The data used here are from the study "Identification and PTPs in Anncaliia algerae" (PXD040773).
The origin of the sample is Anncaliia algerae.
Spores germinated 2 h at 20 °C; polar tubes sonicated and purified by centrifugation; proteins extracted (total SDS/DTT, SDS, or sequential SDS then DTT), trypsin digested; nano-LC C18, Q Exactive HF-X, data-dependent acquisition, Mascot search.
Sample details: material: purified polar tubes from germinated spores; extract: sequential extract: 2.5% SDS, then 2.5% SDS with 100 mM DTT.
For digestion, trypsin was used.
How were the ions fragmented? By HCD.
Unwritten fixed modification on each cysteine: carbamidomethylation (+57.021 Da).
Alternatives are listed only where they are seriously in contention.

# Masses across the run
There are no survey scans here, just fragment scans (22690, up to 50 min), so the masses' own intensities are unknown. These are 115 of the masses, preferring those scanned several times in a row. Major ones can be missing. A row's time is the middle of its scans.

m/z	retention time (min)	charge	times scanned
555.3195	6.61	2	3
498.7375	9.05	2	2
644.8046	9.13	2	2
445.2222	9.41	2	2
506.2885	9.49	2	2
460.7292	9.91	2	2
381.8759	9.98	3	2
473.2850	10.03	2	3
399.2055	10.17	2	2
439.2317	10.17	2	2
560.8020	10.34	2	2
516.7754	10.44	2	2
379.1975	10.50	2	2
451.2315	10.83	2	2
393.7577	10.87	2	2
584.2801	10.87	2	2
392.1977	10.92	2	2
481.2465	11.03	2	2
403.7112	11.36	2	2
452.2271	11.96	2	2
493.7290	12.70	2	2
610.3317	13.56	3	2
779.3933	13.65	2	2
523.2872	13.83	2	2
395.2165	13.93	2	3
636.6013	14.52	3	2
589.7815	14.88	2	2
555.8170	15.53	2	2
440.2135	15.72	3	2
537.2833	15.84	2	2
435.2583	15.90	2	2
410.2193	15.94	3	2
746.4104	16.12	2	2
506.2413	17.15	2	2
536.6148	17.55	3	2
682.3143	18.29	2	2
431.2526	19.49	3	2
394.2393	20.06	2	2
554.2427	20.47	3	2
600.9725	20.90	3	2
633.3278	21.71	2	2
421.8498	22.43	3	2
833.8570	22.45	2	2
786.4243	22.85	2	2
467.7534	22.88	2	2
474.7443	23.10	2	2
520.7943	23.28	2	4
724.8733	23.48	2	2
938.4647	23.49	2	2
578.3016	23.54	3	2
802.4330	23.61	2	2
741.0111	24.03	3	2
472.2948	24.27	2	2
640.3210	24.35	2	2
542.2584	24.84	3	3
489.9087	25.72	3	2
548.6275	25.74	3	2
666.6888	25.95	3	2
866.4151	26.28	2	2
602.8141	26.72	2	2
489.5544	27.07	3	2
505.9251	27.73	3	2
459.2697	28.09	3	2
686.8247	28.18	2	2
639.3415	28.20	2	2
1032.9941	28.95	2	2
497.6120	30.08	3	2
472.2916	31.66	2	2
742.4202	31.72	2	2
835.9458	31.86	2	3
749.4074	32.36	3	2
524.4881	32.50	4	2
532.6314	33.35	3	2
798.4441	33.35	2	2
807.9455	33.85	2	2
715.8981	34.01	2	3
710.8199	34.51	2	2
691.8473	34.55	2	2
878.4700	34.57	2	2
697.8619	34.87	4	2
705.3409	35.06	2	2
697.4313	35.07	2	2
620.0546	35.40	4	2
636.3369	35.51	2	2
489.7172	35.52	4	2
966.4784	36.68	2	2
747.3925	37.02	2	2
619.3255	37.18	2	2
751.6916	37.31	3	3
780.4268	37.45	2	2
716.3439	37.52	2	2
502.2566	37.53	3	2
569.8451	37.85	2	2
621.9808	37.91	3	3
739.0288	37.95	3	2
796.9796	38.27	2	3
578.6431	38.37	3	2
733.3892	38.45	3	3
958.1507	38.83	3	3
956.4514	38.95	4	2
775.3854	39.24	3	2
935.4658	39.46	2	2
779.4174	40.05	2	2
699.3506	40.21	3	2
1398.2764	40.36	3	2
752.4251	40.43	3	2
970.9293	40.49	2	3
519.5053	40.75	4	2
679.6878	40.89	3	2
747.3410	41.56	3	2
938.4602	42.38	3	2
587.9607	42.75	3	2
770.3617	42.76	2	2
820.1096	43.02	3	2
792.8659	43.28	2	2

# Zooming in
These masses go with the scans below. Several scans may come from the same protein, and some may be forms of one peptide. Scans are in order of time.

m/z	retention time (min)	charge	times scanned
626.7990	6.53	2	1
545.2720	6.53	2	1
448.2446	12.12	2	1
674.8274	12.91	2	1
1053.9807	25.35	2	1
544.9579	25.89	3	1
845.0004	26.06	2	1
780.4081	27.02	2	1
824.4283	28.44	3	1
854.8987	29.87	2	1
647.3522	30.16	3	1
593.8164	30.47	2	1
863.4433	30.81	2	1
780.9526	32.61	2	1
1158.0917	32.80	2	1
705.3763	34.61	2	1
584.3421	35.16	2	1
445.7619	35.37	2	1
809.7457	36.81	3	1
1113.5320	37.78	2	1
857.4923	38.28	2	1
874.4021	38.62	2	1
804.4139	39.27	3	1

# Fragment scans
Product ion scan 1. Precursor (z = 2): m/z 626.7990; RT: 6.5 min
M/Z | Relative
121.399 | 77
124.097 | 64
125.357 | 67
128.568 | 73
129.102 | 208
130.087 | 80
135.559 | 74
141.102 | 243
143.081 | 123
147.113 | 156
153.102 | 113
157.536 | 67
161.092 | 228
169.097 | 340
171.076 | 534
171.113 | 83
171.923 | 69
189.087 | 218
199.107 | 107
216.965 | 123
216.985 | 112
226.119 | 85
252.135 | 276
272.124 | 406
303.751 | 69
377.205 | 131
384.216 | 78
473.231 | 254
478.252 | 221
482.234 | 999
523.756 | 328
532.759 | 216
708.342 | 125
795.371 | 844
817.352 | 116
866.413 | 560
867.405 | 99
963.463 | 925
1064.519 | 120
Candidates, best first: {"TSTPASTETTEK": 0.99}
Peaks accounted for: 129.102 -> y1-H2O, 130.087 -> y1-NH3, 141.102 -> internal-PA-CO, 147.113 -> y1, 161.092 -> a2, 169.097 -> internal-PA, 171.076 -> b2-H2O, 171.113 -> internal-TP-CO, 189.087 -> b2, 199.107 -> internal-TP, 272.124 -> b3-H2O, 377.205 -> y3, 473.231 -> y9-H2O++, 478.252 -> y4, 482.234 -> y9++, 523.756 -> y10-H2O++, 532.759 -> y10++, 708.342 -> y6, 795.371 -> y7, 866.413 -> y8, 963.463 -> y9, 1064.519 -> y10

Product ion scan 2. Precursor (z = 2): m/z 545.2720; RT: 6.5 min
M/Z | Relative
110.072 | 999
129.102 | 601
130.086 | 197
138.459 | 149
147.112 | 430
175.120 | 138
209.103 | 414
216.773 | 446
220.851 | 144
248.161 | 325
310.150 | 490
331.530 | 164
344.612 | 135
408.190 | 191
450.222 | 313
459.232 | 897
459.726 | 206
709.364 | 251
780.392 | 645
Candidates, best first: {"TAHATSLCTK": 0.99}
Peaks accounted for: 110.072 -> imm H, 129.102 -> y1-H2O, 130.086 -> y1-NH3, 147.112 -> y1, 209.103 -> internal-AH, 248.161 -> y2, 310.150 -> b3, 408.190 -> y3, 450.222 -> y8-H2O++, 459.232 -> y8++, 709.364 -> y6, 780.392 -> y7

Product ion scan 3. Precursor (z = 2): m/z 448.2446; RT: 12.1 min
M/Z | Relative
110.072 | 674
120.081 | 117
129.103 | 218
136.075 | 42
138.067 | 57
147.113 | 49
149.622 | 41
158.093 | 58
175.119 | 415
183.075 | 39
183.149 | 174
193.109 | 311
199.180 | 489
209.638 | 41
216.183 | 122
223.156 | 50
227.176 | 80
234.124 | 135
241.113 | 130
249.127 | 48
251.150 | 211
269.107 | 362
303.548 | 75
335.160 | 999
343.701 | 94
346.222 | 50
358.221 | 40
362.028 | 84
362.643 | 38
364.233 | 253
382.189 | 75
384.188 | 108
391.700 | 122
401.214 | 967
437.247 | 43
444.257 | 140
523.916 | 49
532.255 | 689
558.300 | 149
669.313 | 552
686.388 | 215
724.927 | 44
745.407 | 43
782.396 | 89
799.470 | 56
Candidates, best first: {"ILHMPER": 0.99}
Peaks accounted for: 110.072 -> imm H, 158.093 -> y1-NH3, 175.119 -> y1, 199.180 -> a2, 223.156 -> internal-LH-CO, 227.176 -> b2, 241.113 -> internal-HM-CO, 251.150 -> internal-LH, 269.107 -> internal-HM, 335.160 -> y5++, 346.222 -> b3-H2O, 364.233 -> b3, 382.189 -> internal-LHM, 384.188 -> y3-NH3, 391.700 -> y6++, 401.214 -> y3, 532.255 -> y4, 669.313 -> y5, 782.396 -> y6

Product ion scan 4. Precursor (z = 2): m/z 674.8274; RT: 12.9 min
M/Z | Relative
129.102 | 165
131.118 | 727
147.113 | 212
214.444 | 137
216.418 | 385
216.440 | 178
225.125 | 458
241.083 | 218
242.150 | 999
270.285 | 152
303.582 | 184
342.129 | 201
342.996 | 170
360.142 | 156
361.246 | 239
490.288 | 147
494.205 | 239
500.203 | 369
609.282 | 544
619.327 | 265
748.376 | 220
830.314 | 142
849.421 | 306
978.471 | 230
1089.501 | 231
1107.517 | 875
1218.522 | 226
Candidates, best first: {"IQEETEEETLK": 0.99}
Peaks accounted for: 129.102 -> y1-H2O, 147.113 -> y1, 225.125 -> b2-NH3, 242.150 -> b2, 342.129 -> internal-EET-H2O, 360.142 -> internal-EET, 361.246 -> y3, 490.288 -> y4, 609.282 -> y10-H2O++, 619.327 -> y5, 748.376 -> y6, 849.421 -> y7, 978.471 -> y8, 1089.501 -> y9-H2O, 1107.517 -> y9, 1218.522 -> y10-NH3

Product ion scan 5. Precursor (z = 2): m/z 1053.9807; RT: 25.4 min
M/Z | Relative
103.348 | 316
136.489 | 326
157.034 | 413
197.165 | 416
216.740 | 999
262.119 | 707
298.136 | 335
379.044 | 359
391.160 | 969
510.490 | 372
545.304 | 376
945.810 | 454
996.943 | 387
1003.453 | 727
Candidates, best first: {"NFEVSQGDLNPNDEINSSK": 0.60}
Peaks accounted for: 262.119 -> b2, 391.160 -> b3, 996.943 -> y18++, 1003.453 -> y9

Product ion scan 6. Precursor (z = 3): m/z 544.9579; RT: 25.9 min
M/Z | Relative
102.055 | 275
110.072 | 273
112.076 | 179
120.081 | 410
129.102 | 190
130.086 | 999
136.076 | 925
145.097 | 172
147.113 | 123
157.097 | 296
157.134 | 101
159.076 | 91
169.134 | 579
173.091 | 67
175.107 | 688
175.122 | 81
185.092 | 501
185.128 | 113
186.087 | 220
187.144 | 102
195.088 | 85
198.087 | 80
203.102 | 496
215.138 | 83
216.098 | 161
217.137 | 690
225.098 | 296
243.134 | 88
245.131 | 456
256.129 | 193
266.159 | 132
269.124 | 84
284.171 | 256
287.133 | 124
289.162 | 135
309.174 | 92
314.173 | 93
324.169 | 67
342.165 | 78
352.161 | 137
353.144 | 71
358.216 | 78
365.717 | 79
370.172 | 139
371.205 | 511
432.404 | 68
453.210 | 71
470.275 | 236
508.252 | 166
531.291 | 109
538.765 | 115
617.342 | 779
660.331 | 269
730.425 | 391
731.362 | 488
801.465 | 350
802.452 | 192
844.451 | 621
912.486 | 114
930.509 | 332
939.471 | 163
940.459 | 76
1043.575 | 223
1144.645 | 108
Candidates, best first: {"TTANTTLEAIFVSHK": 0.99}
Peaks accounted for: 102.055 -> imm E, 110.072 -> imm H, 120.081 -> imm F, 129.102 -> y1-H2O, 130.086 -> y1-NH3, 145.097 -> internal-TA-CO, 147.113 -> y1, 157.134 -> internal-AI-CO, 173.091 -> internal-TA, 175.107 -> a2, 185.092 -> b2-H2O, 185.128 -> internal-AI, 186.087 -> internal-AN, 187.144 -> internal-TL-CO, 198.087 -> internal-NT-H2O, 203.102 -> b2, 215.138 -> internal-TL, 216.098 -> internal-NT, 225.098 -> internal-SH, 243.134 -> internal-LE, 256.129 -> b3-H2O, 266.159 -> y2-H2O, 269.124 -> internal-TAN-H2O, 284.171 -> y2, 287.133 -> internal-TAN, 309.174 -> y5++, 314.173 -> internal-LEA, 324.169 -> internal-VSH, 365.717 -> y6++, 370.172 -> b4-H2O, 371.205 -> y3, 470.275 -> y4, 617.342 -> y5, 730.425 -> y6, 801.465 -> y7, 912.486 -> y8-H2O, 930.509 -> y8, 1043.575 -> y9, 1144.645 -> y10

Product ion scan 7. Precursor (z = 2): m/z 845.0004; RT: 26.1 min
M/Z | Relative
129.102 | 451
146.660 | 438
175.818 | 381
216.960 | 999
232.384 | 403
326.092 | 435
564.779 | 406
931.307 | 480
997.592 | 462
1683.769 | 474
Candidates, best first: {"KTYSIVPLQNVVISK": 0.60}
Peaks accounted for: 129.102 -> y1-H2O, 997.592 -> y9

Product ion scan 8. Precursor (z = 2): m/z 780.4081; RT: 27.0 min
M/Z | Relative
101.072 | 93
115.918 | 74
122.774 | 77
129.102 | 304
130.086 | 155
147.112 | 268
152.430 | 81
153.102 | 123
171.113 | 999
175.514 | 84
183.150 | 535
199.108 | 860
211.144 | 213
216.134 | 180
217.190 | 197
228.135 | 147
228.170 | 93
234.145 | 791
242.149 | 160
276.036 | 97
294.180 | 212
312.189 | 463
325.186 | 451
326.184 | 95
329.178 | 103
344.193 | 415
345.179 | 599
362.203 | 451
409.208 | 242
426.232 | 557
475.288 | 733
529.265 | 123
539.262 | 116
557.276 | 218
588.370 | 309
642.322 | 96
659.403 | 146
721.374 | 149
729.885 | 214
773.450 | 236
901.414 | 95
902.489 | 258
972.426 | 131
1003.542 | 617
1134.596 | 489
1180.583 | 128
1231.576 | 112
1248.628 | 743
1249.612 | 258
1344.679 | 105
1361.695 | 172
Candidates, best first: {"TPLNMTENALLQSK": 0.99}
Peaks accounted for: 101.072 -> imm Q, 129.102 -> y1-H2O, 130.086 -> y1-NH3, 147.112 -> y1, 171.113 -> a2, 183.150 -> internal-PL-CO, 199.108 -> b2, 211.144 -> internal-PL, 216.134 -> y2-H2O, 228.135 -> internal-LN, 234.145 -> y2, 242.149 -> internal-LQ, 294.180 -> b3-H2O, 312.189 -> b3, 325.186 -> internal-PLN, 344.193 -> y3-H2O, 345.179 -> y3-NH3, 362.203 -> y3, 409.208 -> b4-NH3, 426.232 -> b4, 475.288 -> y4, 539.262 -> b5-H2O, 557.276 -> b5, 588.370 -> y5, 659.403 -> y6, 721.374 -> y13-NH3++, 729.885 -> y13++, 773.450 -> y7, 901.414 -> b8, 902.489 -> y8, 972.426 -> b9, 1003.542 -> y9, 1134.596 -> y10, 1180.583 -> b11-H2O, 1231.576 -> y11-NH3, 1248.628 -> y11, 1344.679 -> y12-NH3, 1361.695 -> y12

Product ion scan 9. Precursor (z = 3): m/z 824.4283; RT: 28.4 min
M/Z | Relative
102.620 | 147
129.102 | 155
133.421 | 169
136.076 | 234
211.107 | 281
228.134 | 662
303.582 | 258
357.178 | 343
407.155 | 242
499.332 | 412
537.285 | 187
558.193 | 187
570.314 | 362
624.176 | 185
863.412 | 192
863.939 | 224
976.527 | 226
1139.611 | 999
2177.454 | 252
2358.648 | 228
Candidates, best first: {"LNEYILSQEELPNNDSLPVKR": 0.90}
Peaks accounted for: 136.076 -> imm Y, 211.107 -> b2-NH3, 228.134 -> b2, 357.178 -> b3, 407.155 -> internal-NEY, 499.332 -> y4, 570.314 -> y10++, 976.527 -> y17++, 1139.611 -> y10

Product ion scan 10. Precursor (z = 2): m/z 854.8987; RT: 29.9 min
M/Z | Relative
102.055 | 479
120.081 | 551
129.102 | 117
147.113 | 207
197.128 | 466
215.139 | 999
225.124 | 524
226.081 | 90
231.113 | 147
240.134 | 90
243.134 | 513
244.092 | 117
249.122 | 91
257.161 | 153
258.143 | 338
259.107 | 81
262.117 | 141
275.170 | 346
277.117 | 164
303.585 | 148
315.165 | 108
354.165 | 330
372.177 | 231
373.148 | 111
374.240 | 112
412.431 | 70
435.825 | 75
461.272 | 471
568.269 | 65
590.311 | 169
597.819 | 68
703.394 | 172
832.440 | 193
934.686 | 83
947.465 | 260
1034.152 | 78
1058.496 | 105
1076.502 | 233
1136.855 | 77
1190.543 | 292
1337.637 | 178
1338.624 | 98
Candidates, best first: {"ELEFNEDELESVQK": 0.99}
Peaks accounted for: 102.055 -> a1, 120.081 -> imm F, 129.102 -> y1-H2O, 147.113 -> y1, 215.139 -> a2, 225.124 -> b2-H2O, 226.081 -> internal-NE-H2O, 243.134 -> b2, 244.092 -> internal-NE, 249.122 -> internal-EF-CO, 257.161 -> y2-H2O, 258.143 -> y2-NH3, 259.107 -> internal-EF-H2O, 262.117 -> internal-FN, 275.170 -> y2, 277.117 -> internal-EF, 315.165 -> internal-SVQ, 354.165 -> b3-H2O, 372.177 -> b3, 374.240 -> y3, 461.272 -> y4, 590.311 -> y5, 703.394 -> y6, 832.440 -> y7, 947.465 -> y8, 1058.496 -> y9-H2O, 1076.502 -> y9, 1190.543 -> y10, 1337.637 -> y11

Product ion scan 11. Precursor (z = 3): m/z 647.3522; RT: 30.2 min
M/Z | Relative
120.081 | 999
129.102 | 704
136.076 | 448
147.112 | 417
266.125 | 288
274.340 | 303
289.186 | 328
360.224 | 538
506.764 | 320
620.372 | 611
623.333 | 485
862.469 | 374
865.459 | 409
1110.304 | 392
Candidates, best first: {"LPFHQIENVNQFIAAAK": 0.90}
Peaks accounted for: 120.081 -> imm F, 129.102 -> y1-H2O, 147.112 -> y1, 266.125 -> internal-HQ, 289.186 -> y3, 360.224 -> y4, 620.372 -> y6, 623.333 -> b5, 862.469 -> y8, 865.459 -> b7

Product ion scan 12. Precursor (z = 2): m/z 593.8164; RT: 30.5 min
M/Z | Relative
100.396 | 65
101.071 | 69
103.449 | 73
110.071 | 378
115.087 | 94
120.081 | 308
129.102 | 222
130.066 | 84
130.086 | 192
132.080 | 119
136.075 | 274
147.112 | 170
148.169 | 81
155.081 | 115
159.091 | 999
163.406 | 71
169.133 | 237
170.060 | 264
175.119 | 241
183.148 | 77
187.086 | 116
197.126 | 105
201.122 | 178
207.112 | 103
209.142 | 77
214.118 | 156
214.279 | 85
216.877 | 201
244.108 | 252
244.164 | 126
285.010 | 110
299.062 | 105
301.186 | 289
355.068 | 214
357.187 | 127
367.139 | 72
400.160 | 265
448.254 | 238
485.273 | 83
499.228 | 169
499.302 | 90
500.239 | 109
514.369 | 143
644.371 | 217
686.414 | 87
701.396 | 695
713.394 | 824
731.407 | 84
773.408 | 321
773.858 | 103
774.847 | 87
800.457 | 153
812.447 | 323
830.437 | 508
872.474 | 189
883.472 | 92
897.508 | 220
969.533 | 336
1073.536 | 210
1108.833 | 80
Candidates, best first: {"LGWEGPVFGPK": 0.99}
Peaks accounted for: 120.081 -> imm F, 129.102 -> y1-H2O, 130.086 -> y1-NH3, 147.112 -> y1, 159.091 -> imm W, 244.164 -> y2, 301.186 -> y3, 357.187 -> b3, 448.254 -> y4, 644.371 -> y6, 701.396 -> y7, 830.437 -> y8, 1073.536 -> y10
Another precursor seems to contribute: RTGAIVDVPVGEELLGR (3+), giving 175.119 -> y1, 713.394 -> b7, 773.408 -> y7, 872.474 -> y8, 969.533 -> y9

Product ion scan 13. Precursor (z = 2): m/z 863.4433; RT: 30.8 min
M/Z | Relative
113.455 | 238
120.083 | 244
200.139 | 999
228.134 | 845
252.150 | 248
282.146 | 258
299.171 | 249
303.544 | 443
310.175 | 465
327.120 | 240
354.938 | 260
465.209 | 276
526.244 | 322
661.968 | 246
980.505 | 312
Candidates, best first: {"NLASNFVGNAVISEYK": 0.90}
Peaks accounted for: 120.083 -> imm F, 200.139 -> a2, 228.134 -> b2, 282.146 -> b3-NH3, 299.171 -> b3, 310.175 -> y2, 526.244 -> y4, 980.505 -> y9

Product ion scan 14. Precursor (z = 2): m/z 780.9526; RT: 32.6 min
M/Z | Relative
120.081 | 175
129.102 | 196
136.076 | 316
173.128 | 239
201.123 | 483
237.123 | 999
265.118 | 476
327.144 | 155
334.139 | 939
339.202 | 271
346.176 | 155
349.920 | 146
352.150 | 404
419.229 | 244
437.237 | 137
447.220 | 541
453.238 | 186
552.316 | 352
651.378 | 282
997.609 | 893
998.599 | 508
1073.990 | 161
Candidates, best first: {"TYSIVPLQNVVISK": 0.60}
Peaks accounted for: 129.102 -> y1-H2O, 136.076 -> imm Y, 173.128 -> internal-SI-CO, 201.123 -> internal-SI, 237.123 -> a2, 265.118 -> b2, 334.139 -> b3-H2O, 339.202 -> internal-PLQ, 352.150 -> b3, 447.220 -> b4-H2O, 552.316 -> internal-PLQNV, 651.378 -> internal-PLQNVV, 997.609 -> y9

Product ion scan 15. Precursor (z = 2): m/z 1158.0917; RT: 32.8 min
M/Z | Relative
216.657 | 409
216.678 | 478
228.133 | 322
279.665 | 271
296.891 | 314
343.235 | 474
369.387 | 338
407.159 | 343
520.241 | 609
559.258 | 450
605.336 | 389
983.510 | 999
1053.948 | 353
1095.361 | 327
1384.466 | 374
Compared with scan 9, the neutral mass is about 156.09 Da lighter. The peaks in common include scan 9's b2. Moved by the same mass: scan 9's y4 to 343.235 (y3 here), y10 to 983.510 (y9 here).
Candidates, best first: {"LNEYILSQEELPNNDSLPVK": 0.60}
Peaks accounted for: 228.133 -> b2, 343.235 -> y3, 407.159 -> internal-NEY, 520.241 -> b4, 983.510 -> y9

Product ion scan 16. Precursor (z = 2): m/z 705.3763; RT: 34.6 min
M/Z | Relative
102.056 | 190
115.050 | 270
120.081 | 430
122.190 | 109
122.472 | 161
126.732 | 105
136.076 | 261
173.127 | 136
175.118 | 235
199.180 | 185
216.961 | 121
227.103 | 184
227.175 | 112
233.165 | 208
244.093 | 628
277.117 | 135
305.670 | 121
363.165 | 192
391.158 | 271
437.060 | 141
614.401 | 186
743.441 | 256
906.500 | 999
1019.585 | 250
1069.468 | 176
Candidates, best first: {"GGEFIYENVLLR": 0.99}
Peaks accounted for: 102.056 -> imm E, 115.050 -> b2, 120.081 -> imm F, 136.076 -> imm Y, 175.118 -> y1, 199.180 -> internal-LL-CO, 227.175 -> internal-LL, 244.093 -> b3, 277.117 -> internal-EF, 363.165 -> a4, 391.158 -> b4, 614.401 -> y5, 743.441 -> y6, 906.500 -> y7, 1019.585 -> y8

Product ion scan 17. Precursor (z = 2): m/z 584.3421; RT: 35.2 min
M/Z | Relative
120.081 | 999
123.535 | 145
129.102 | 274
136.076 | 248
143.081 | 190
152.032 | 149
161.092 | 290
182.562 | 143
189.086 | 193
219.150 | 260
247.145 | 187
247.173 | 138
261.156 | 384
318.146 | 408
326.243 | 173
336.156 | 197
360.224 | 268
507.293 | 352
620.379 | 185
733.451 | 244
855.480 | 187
Candidates, best first: {"TSFVILFVNK": 0.99}
Peaks accounted for: 120.081 -> imm F, 129.102 -> y1-H2O, 161.092 -> a2, 189.086 -> b2, 219.150 -> internal-FV-CO, 247.145 -> internal-FV, 261.156 -> y2, 318.146 -> b3-H2O, 326.243 -> internal-VIL, 336.156 -> b3, 360.224 -> y3, 507.293 -> y4, 620.379 -> y5

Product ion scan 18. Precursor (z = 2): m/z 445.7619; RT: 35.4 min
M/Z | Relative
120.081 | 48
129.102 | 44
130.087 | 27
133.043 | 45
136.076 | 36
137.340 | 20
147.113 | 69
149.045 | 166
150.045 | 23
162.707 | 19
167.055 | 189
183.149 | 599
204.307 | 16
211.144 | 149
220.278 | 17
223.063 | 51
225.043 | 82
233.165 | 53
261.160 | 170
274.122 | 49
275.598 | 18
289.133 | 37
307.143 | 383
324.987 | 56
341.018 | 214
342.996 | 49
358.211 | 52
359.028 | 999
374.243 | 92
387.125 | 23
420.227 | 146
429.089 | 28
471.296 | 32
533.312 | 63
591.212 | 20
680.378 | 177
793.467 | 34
Candidates, best first: {"PIFLICK": 0.99}
Peaks accounted for: 120.081 -> imm F, 129.102 -> y1-H2O, 130.087 -> y1-NH3, 133.043 -> imm C(cam), 147.113 -> y1, 183.149 -> a2, 211.144 -> b2, 233.165 -> internal-IF-CO, 261.160 -> internal-IF, 274.122 -> internal-IC, 289.133 -> y2-H2O, 307.143 -> y2, 358.211 -> b3, 374.243 -> internal-IFL, 420.227 -> y3, 471.296 -> b4, 533.312 -> y4, 680.378 -> y5, 793.467 -> y6

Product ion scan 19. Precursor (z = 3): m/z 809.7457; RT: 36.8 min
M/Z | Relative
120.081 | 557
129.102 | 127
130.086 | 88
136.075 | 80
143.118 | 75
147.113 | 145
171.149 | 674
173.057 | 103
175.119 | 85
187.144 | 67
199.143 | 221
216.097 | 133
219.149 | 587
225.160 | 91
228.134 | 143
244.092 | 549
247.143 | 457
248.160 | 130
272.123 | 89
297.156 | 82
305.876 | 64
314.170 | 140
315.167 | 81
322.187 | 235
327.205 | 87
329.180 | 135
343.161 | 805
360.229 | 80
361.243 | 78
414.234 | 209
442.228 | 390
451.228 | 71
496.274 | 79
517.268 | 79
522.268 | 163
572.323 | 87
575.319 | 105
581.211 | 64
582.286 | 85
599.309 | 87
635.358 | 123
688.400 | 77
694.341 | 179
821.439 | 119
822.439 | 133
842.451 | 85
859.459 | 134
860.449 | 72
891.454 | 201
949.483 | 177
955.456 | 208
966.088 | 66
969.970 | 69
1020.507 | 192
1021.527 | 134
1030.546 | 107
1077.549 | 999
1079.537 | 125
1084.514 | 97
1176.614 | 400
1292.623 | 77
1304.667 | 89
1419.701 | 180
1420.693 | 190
Candidates, best first: {"FVITNINGVIANSEFNGM(ox)ELTK": 0.99}
Peaks accounted for: 120.081 -> imm F, 129.102 -> y1-H2O, 130.086 -> y1-NH3, 147.113 -> y1, 219.149 -> a2, 247.143 -> b2, 248.160 -> y2, 329.180 -> internal-ITN, 360.229 -> b3, 361.243 -> y3, 575.319 -> b5, 688.400 -> b6, 694.341 -> y6, 842.451 -> b8-NH3, 859.459 -> b8, 891.454 -> y8-CH4SO, 955.456 -> y8

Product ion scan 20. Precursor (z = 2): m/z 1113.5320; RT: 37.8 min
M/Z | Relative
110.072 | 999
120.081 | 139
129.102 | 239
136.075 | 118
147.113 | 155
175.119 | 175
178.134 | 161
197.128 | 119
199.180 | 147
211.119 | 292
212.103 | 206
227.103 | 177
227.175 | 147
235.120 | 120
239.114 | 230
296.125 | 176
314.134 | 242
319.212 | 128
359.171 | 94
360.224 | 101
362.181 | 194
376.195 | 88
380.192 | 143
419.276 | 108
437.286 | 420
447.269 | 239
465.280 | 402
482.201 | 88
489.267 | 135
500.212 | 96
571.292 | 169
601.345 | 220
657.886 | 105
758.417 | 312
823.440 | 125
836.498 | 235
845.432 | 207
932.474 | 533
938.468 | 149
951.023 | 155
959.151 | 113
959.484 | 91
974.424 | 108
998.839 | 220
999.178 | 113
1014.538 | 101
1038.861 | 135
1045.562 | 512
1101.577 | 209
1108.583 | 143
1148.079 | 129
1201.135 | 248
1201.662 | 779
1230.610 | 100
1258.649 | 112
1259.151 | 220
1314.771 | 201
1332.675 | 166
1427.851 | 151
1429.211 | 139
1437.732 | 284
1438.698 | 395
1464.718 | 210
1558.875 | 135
Candidates, best first: {"VPESWYSFESPDTVIEAAAK": 0.90}
Peaks accounted for: 120.081 -> imm F, 129.102 -> y1-H2O, 136.075 -> imm Y, 147.113 -> y1, 197.128 -> b2, 360.224 -> y4, 489.267 -> y5, 1014.538 -> y10, 1101.577 -> y11, 1230.610 -> y12, 1464.718 -> y14

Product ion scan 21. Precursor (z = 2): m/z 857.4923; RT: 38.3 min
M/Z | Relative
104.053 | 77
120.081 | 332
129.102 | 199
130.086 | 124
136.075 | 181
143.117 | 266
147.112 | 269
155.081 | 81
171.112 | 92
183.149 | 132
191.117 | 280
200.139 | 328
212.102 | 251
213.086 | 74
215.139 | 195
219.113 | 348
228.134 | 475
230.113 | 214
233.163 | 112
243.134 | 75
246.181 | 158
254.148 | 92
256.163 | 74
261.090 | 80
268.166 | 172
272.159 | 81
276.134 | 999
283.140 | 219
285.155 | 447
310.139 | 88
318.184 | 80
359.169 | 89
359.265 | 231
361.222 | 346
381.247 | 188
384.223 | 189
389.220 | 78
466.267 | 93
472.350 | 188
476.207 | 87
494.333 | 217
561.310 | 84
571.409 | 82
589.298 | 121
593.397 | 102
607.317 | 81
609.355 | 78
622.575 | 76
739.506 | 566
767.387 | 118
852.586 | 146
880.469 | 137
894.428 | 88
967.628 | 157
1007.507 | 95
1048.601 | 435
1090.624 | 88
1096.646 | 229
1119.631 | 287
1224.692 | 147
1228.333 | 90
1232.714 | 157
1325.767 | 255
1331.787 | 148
Candidates, best first: {"AFGITQEDLPAVIIVK": 0.99}
Peaks accounted for: 120.081 -> imm F, 129.102 -> y1-H2O, 130.086 -> y1-NH3, 147.112 -> y1, 191.117 -> a2, 219.113 -> b2, 246.181 -> y2, 254.148 -> internal-GIT-H2O, 268.166 -> internal-PAV, 272.159 -> internal-GIT, 276.134 -> b3, 359.265 -> y3, 361.222 -> a4, 381.247 -> internal-LPAV, 389.220 -> b4, 472.350 -> y4, 494.333 -> internal-PAVII, 571.409 -> y5, 739.506 -> y7, 852.586 -> y8, 967.628 -> y9, 1096.646 -> y10, 1325.767 -> y12

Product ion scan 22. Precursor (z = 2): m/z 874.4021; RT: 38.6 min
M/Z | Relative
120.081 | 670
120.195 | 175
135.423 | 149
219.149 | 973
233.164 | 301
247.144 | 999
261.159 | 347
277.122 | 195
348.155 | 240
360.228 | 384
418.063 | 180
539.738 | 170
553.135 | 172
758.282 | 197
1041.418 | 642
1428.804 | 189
Candidates, best first: {"FVIFEAPWCQYCK": 0.90}
Peaks accounted for: 120.081 -> imm F, 219.149 -> a2, 233.164 -> internal-IF-CO, 247.144 -> b2, 261.159 -> internal-IF, 348.155 -> internal-FEA, 360.228 -> b3, 758.282 -> y5, 1041.418 -> y7

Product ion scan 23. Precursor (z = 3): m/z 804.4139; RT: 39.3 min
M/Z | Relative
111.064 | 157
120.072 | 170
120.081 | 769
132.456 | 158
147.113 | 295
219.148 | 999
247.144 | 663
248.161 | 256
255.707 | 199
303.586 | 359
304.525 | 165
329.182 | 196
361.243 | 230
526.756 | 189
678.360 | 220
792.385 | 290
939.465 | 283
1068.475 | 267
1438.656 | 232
Against scan 19, this peptide measures about 16.00 Da lighter. Recurring here: scan 19's b2, y1, y2 and y3. Moved by the same mass: that scan's y6 to 678.360, y8 to 939.465.
Candidates, best first: {"FVITNINGVIANSEFNGMELTK": 0.90}
Peaks accounted for: 120.081 -> imm F, 147.113 -> y1, 219.148 -> a2, 247.144 -> b2, 248.161 -> y2, 329.182 -> internal-ITN, 361.243 -> y3, 678.360 -> y6, 792.385 -> y7, 939.465 -> y8

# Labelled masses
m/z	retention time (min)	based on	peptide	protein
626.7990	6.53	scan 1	TSTPASTETTEK	Uncharacterized protein (A0A059F4Y8)
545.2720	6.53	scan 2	TAHATSLCTK	Ribosomal protein S9 (A0A059F4S4)
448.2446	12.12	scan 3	ILHMPER	Uncharacterized protein (A0A059F4Y8)
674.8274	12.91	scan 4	IQEETEEETLK	Thioredoxin domain-containing protein (A0A059F5H7)
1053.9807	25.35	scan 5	NFEVSQGDLNPNDEINSSK (uncertain)	40S ribosomal protein S1 (A0A059F1W5), if the peptide is right
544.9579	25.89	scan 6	TTANTTLEAIFVSHK	Ribosomal protein L35Ae (A0A059F2Y8)
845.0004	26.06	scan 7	KTYSIVPLQNVVISK (uncertain)	40S ribosomal protein S1 (A0A059F1W5), if the peptide is right
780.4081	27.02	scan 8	TPLNMTENALLQSK	Ribosomal protein S9 (A0A059F4S4)
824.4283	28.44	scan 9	LNEYILSQEELPNNDSLPVKR	Thioredoxin domain-containing protein (A0A059F5H7)
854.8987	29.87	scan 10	ELEFNEDELESVQK	Thioredoxin domain-containing protein (A0A059F5H7)
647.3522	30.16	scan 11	LPFHQIENVNQFIAAAK	Calponin-homology (CH) domain-containing protein (A0A059F137)
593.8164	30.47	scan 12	LGWEGPVFGPK	Calponin-homology (CH) domain-containing protein (A0A059F137)
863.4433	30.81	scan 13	NLASNFVGNAVISEYK	Ribosomal protein L35Ae (A0A059F2Y8)
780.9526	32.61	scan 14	TYSIVPLQNVVISK (uncertain)	40S ribosomal protein S1 (A0A059F1W5), if the peptide is right
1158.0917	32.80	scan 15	LNEYILSQEELPNNDSLPVK (uncertain)	Thioredoxin domain-containing protein (A0A059F5H7), if the peptide is right
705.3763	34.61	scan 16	GGEFIYENVLLR	Protein YOP1 (A0A059F469)
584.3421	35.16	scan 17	TSFVILFVNK	Thioredoxin domain-containing protein (A0A059F5H7)
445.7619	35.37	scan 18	PIFLICK	Uncharacterized protein (A0A059F4Y8)
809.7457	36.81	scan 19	FVITNINGVIANSEFNGM(ox)ELTK	40S ribosomal protein S1 (A0A059F1W5)
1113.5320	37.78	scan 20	VPESWYSFESPDTVIEAAAK	Protein YOP1 (A0A059F469)
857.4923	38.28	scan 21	AFGITQEDLPAVIIVK	Thioredoxin domain-containing protein (A0A059F5H7)
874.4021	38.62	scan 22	FVIFEAPWCQYCK	Thioredoxin domain-containing protein (A0A059F5H7)
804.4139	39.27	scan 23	FVITNINGVIANSEFNGMELTK	40S ribosomal protein S1 (A0A059F1W5)

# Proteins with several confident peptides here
- Scans 1, 3 and 18: 3 peptides of Uncharacterized protein (H312_00434, A0A059F4Y8). These scans cover residues 39-50, 218-224 and 319-325 of its 344 residues.
- Scans 2 and 8: 2 peptides of Ribosomal protein S9 (H312_00476, A0A059F4S4). These scans cover residues 11-20 and 31-44 of its 140 residues.
- Scans 4, 9, 10, 17, 21 and 22: 6 peptides of Thioredoxin domain-containing protein (H312_00108, A0A059F5H7). These scans cover residues 53-66, 90-100, 104-113, 238-253, 280-300 and 318-330 of its 419 residues. Scan 15 may belong here too.
- Scans 6 and 13: 2 peptides of Ribosomal protein L35Ae (H312_01044, A0A059F2Y8). These scans cover residues 2-16 and 38-53 of its 104 residues.
- Scans 11 and 12: 2 peptides of Calponin-homology (CH) domain-containing protein (H312_01769, A0A059F137). These scans cover residues 54-70 and 108-118 of its 175 residues.
- Scans 16 and 20: 2 peptides of Protein YOP1 (H312_00661, A0A059F469). These scans cover residues 126-157 of its 186 residues.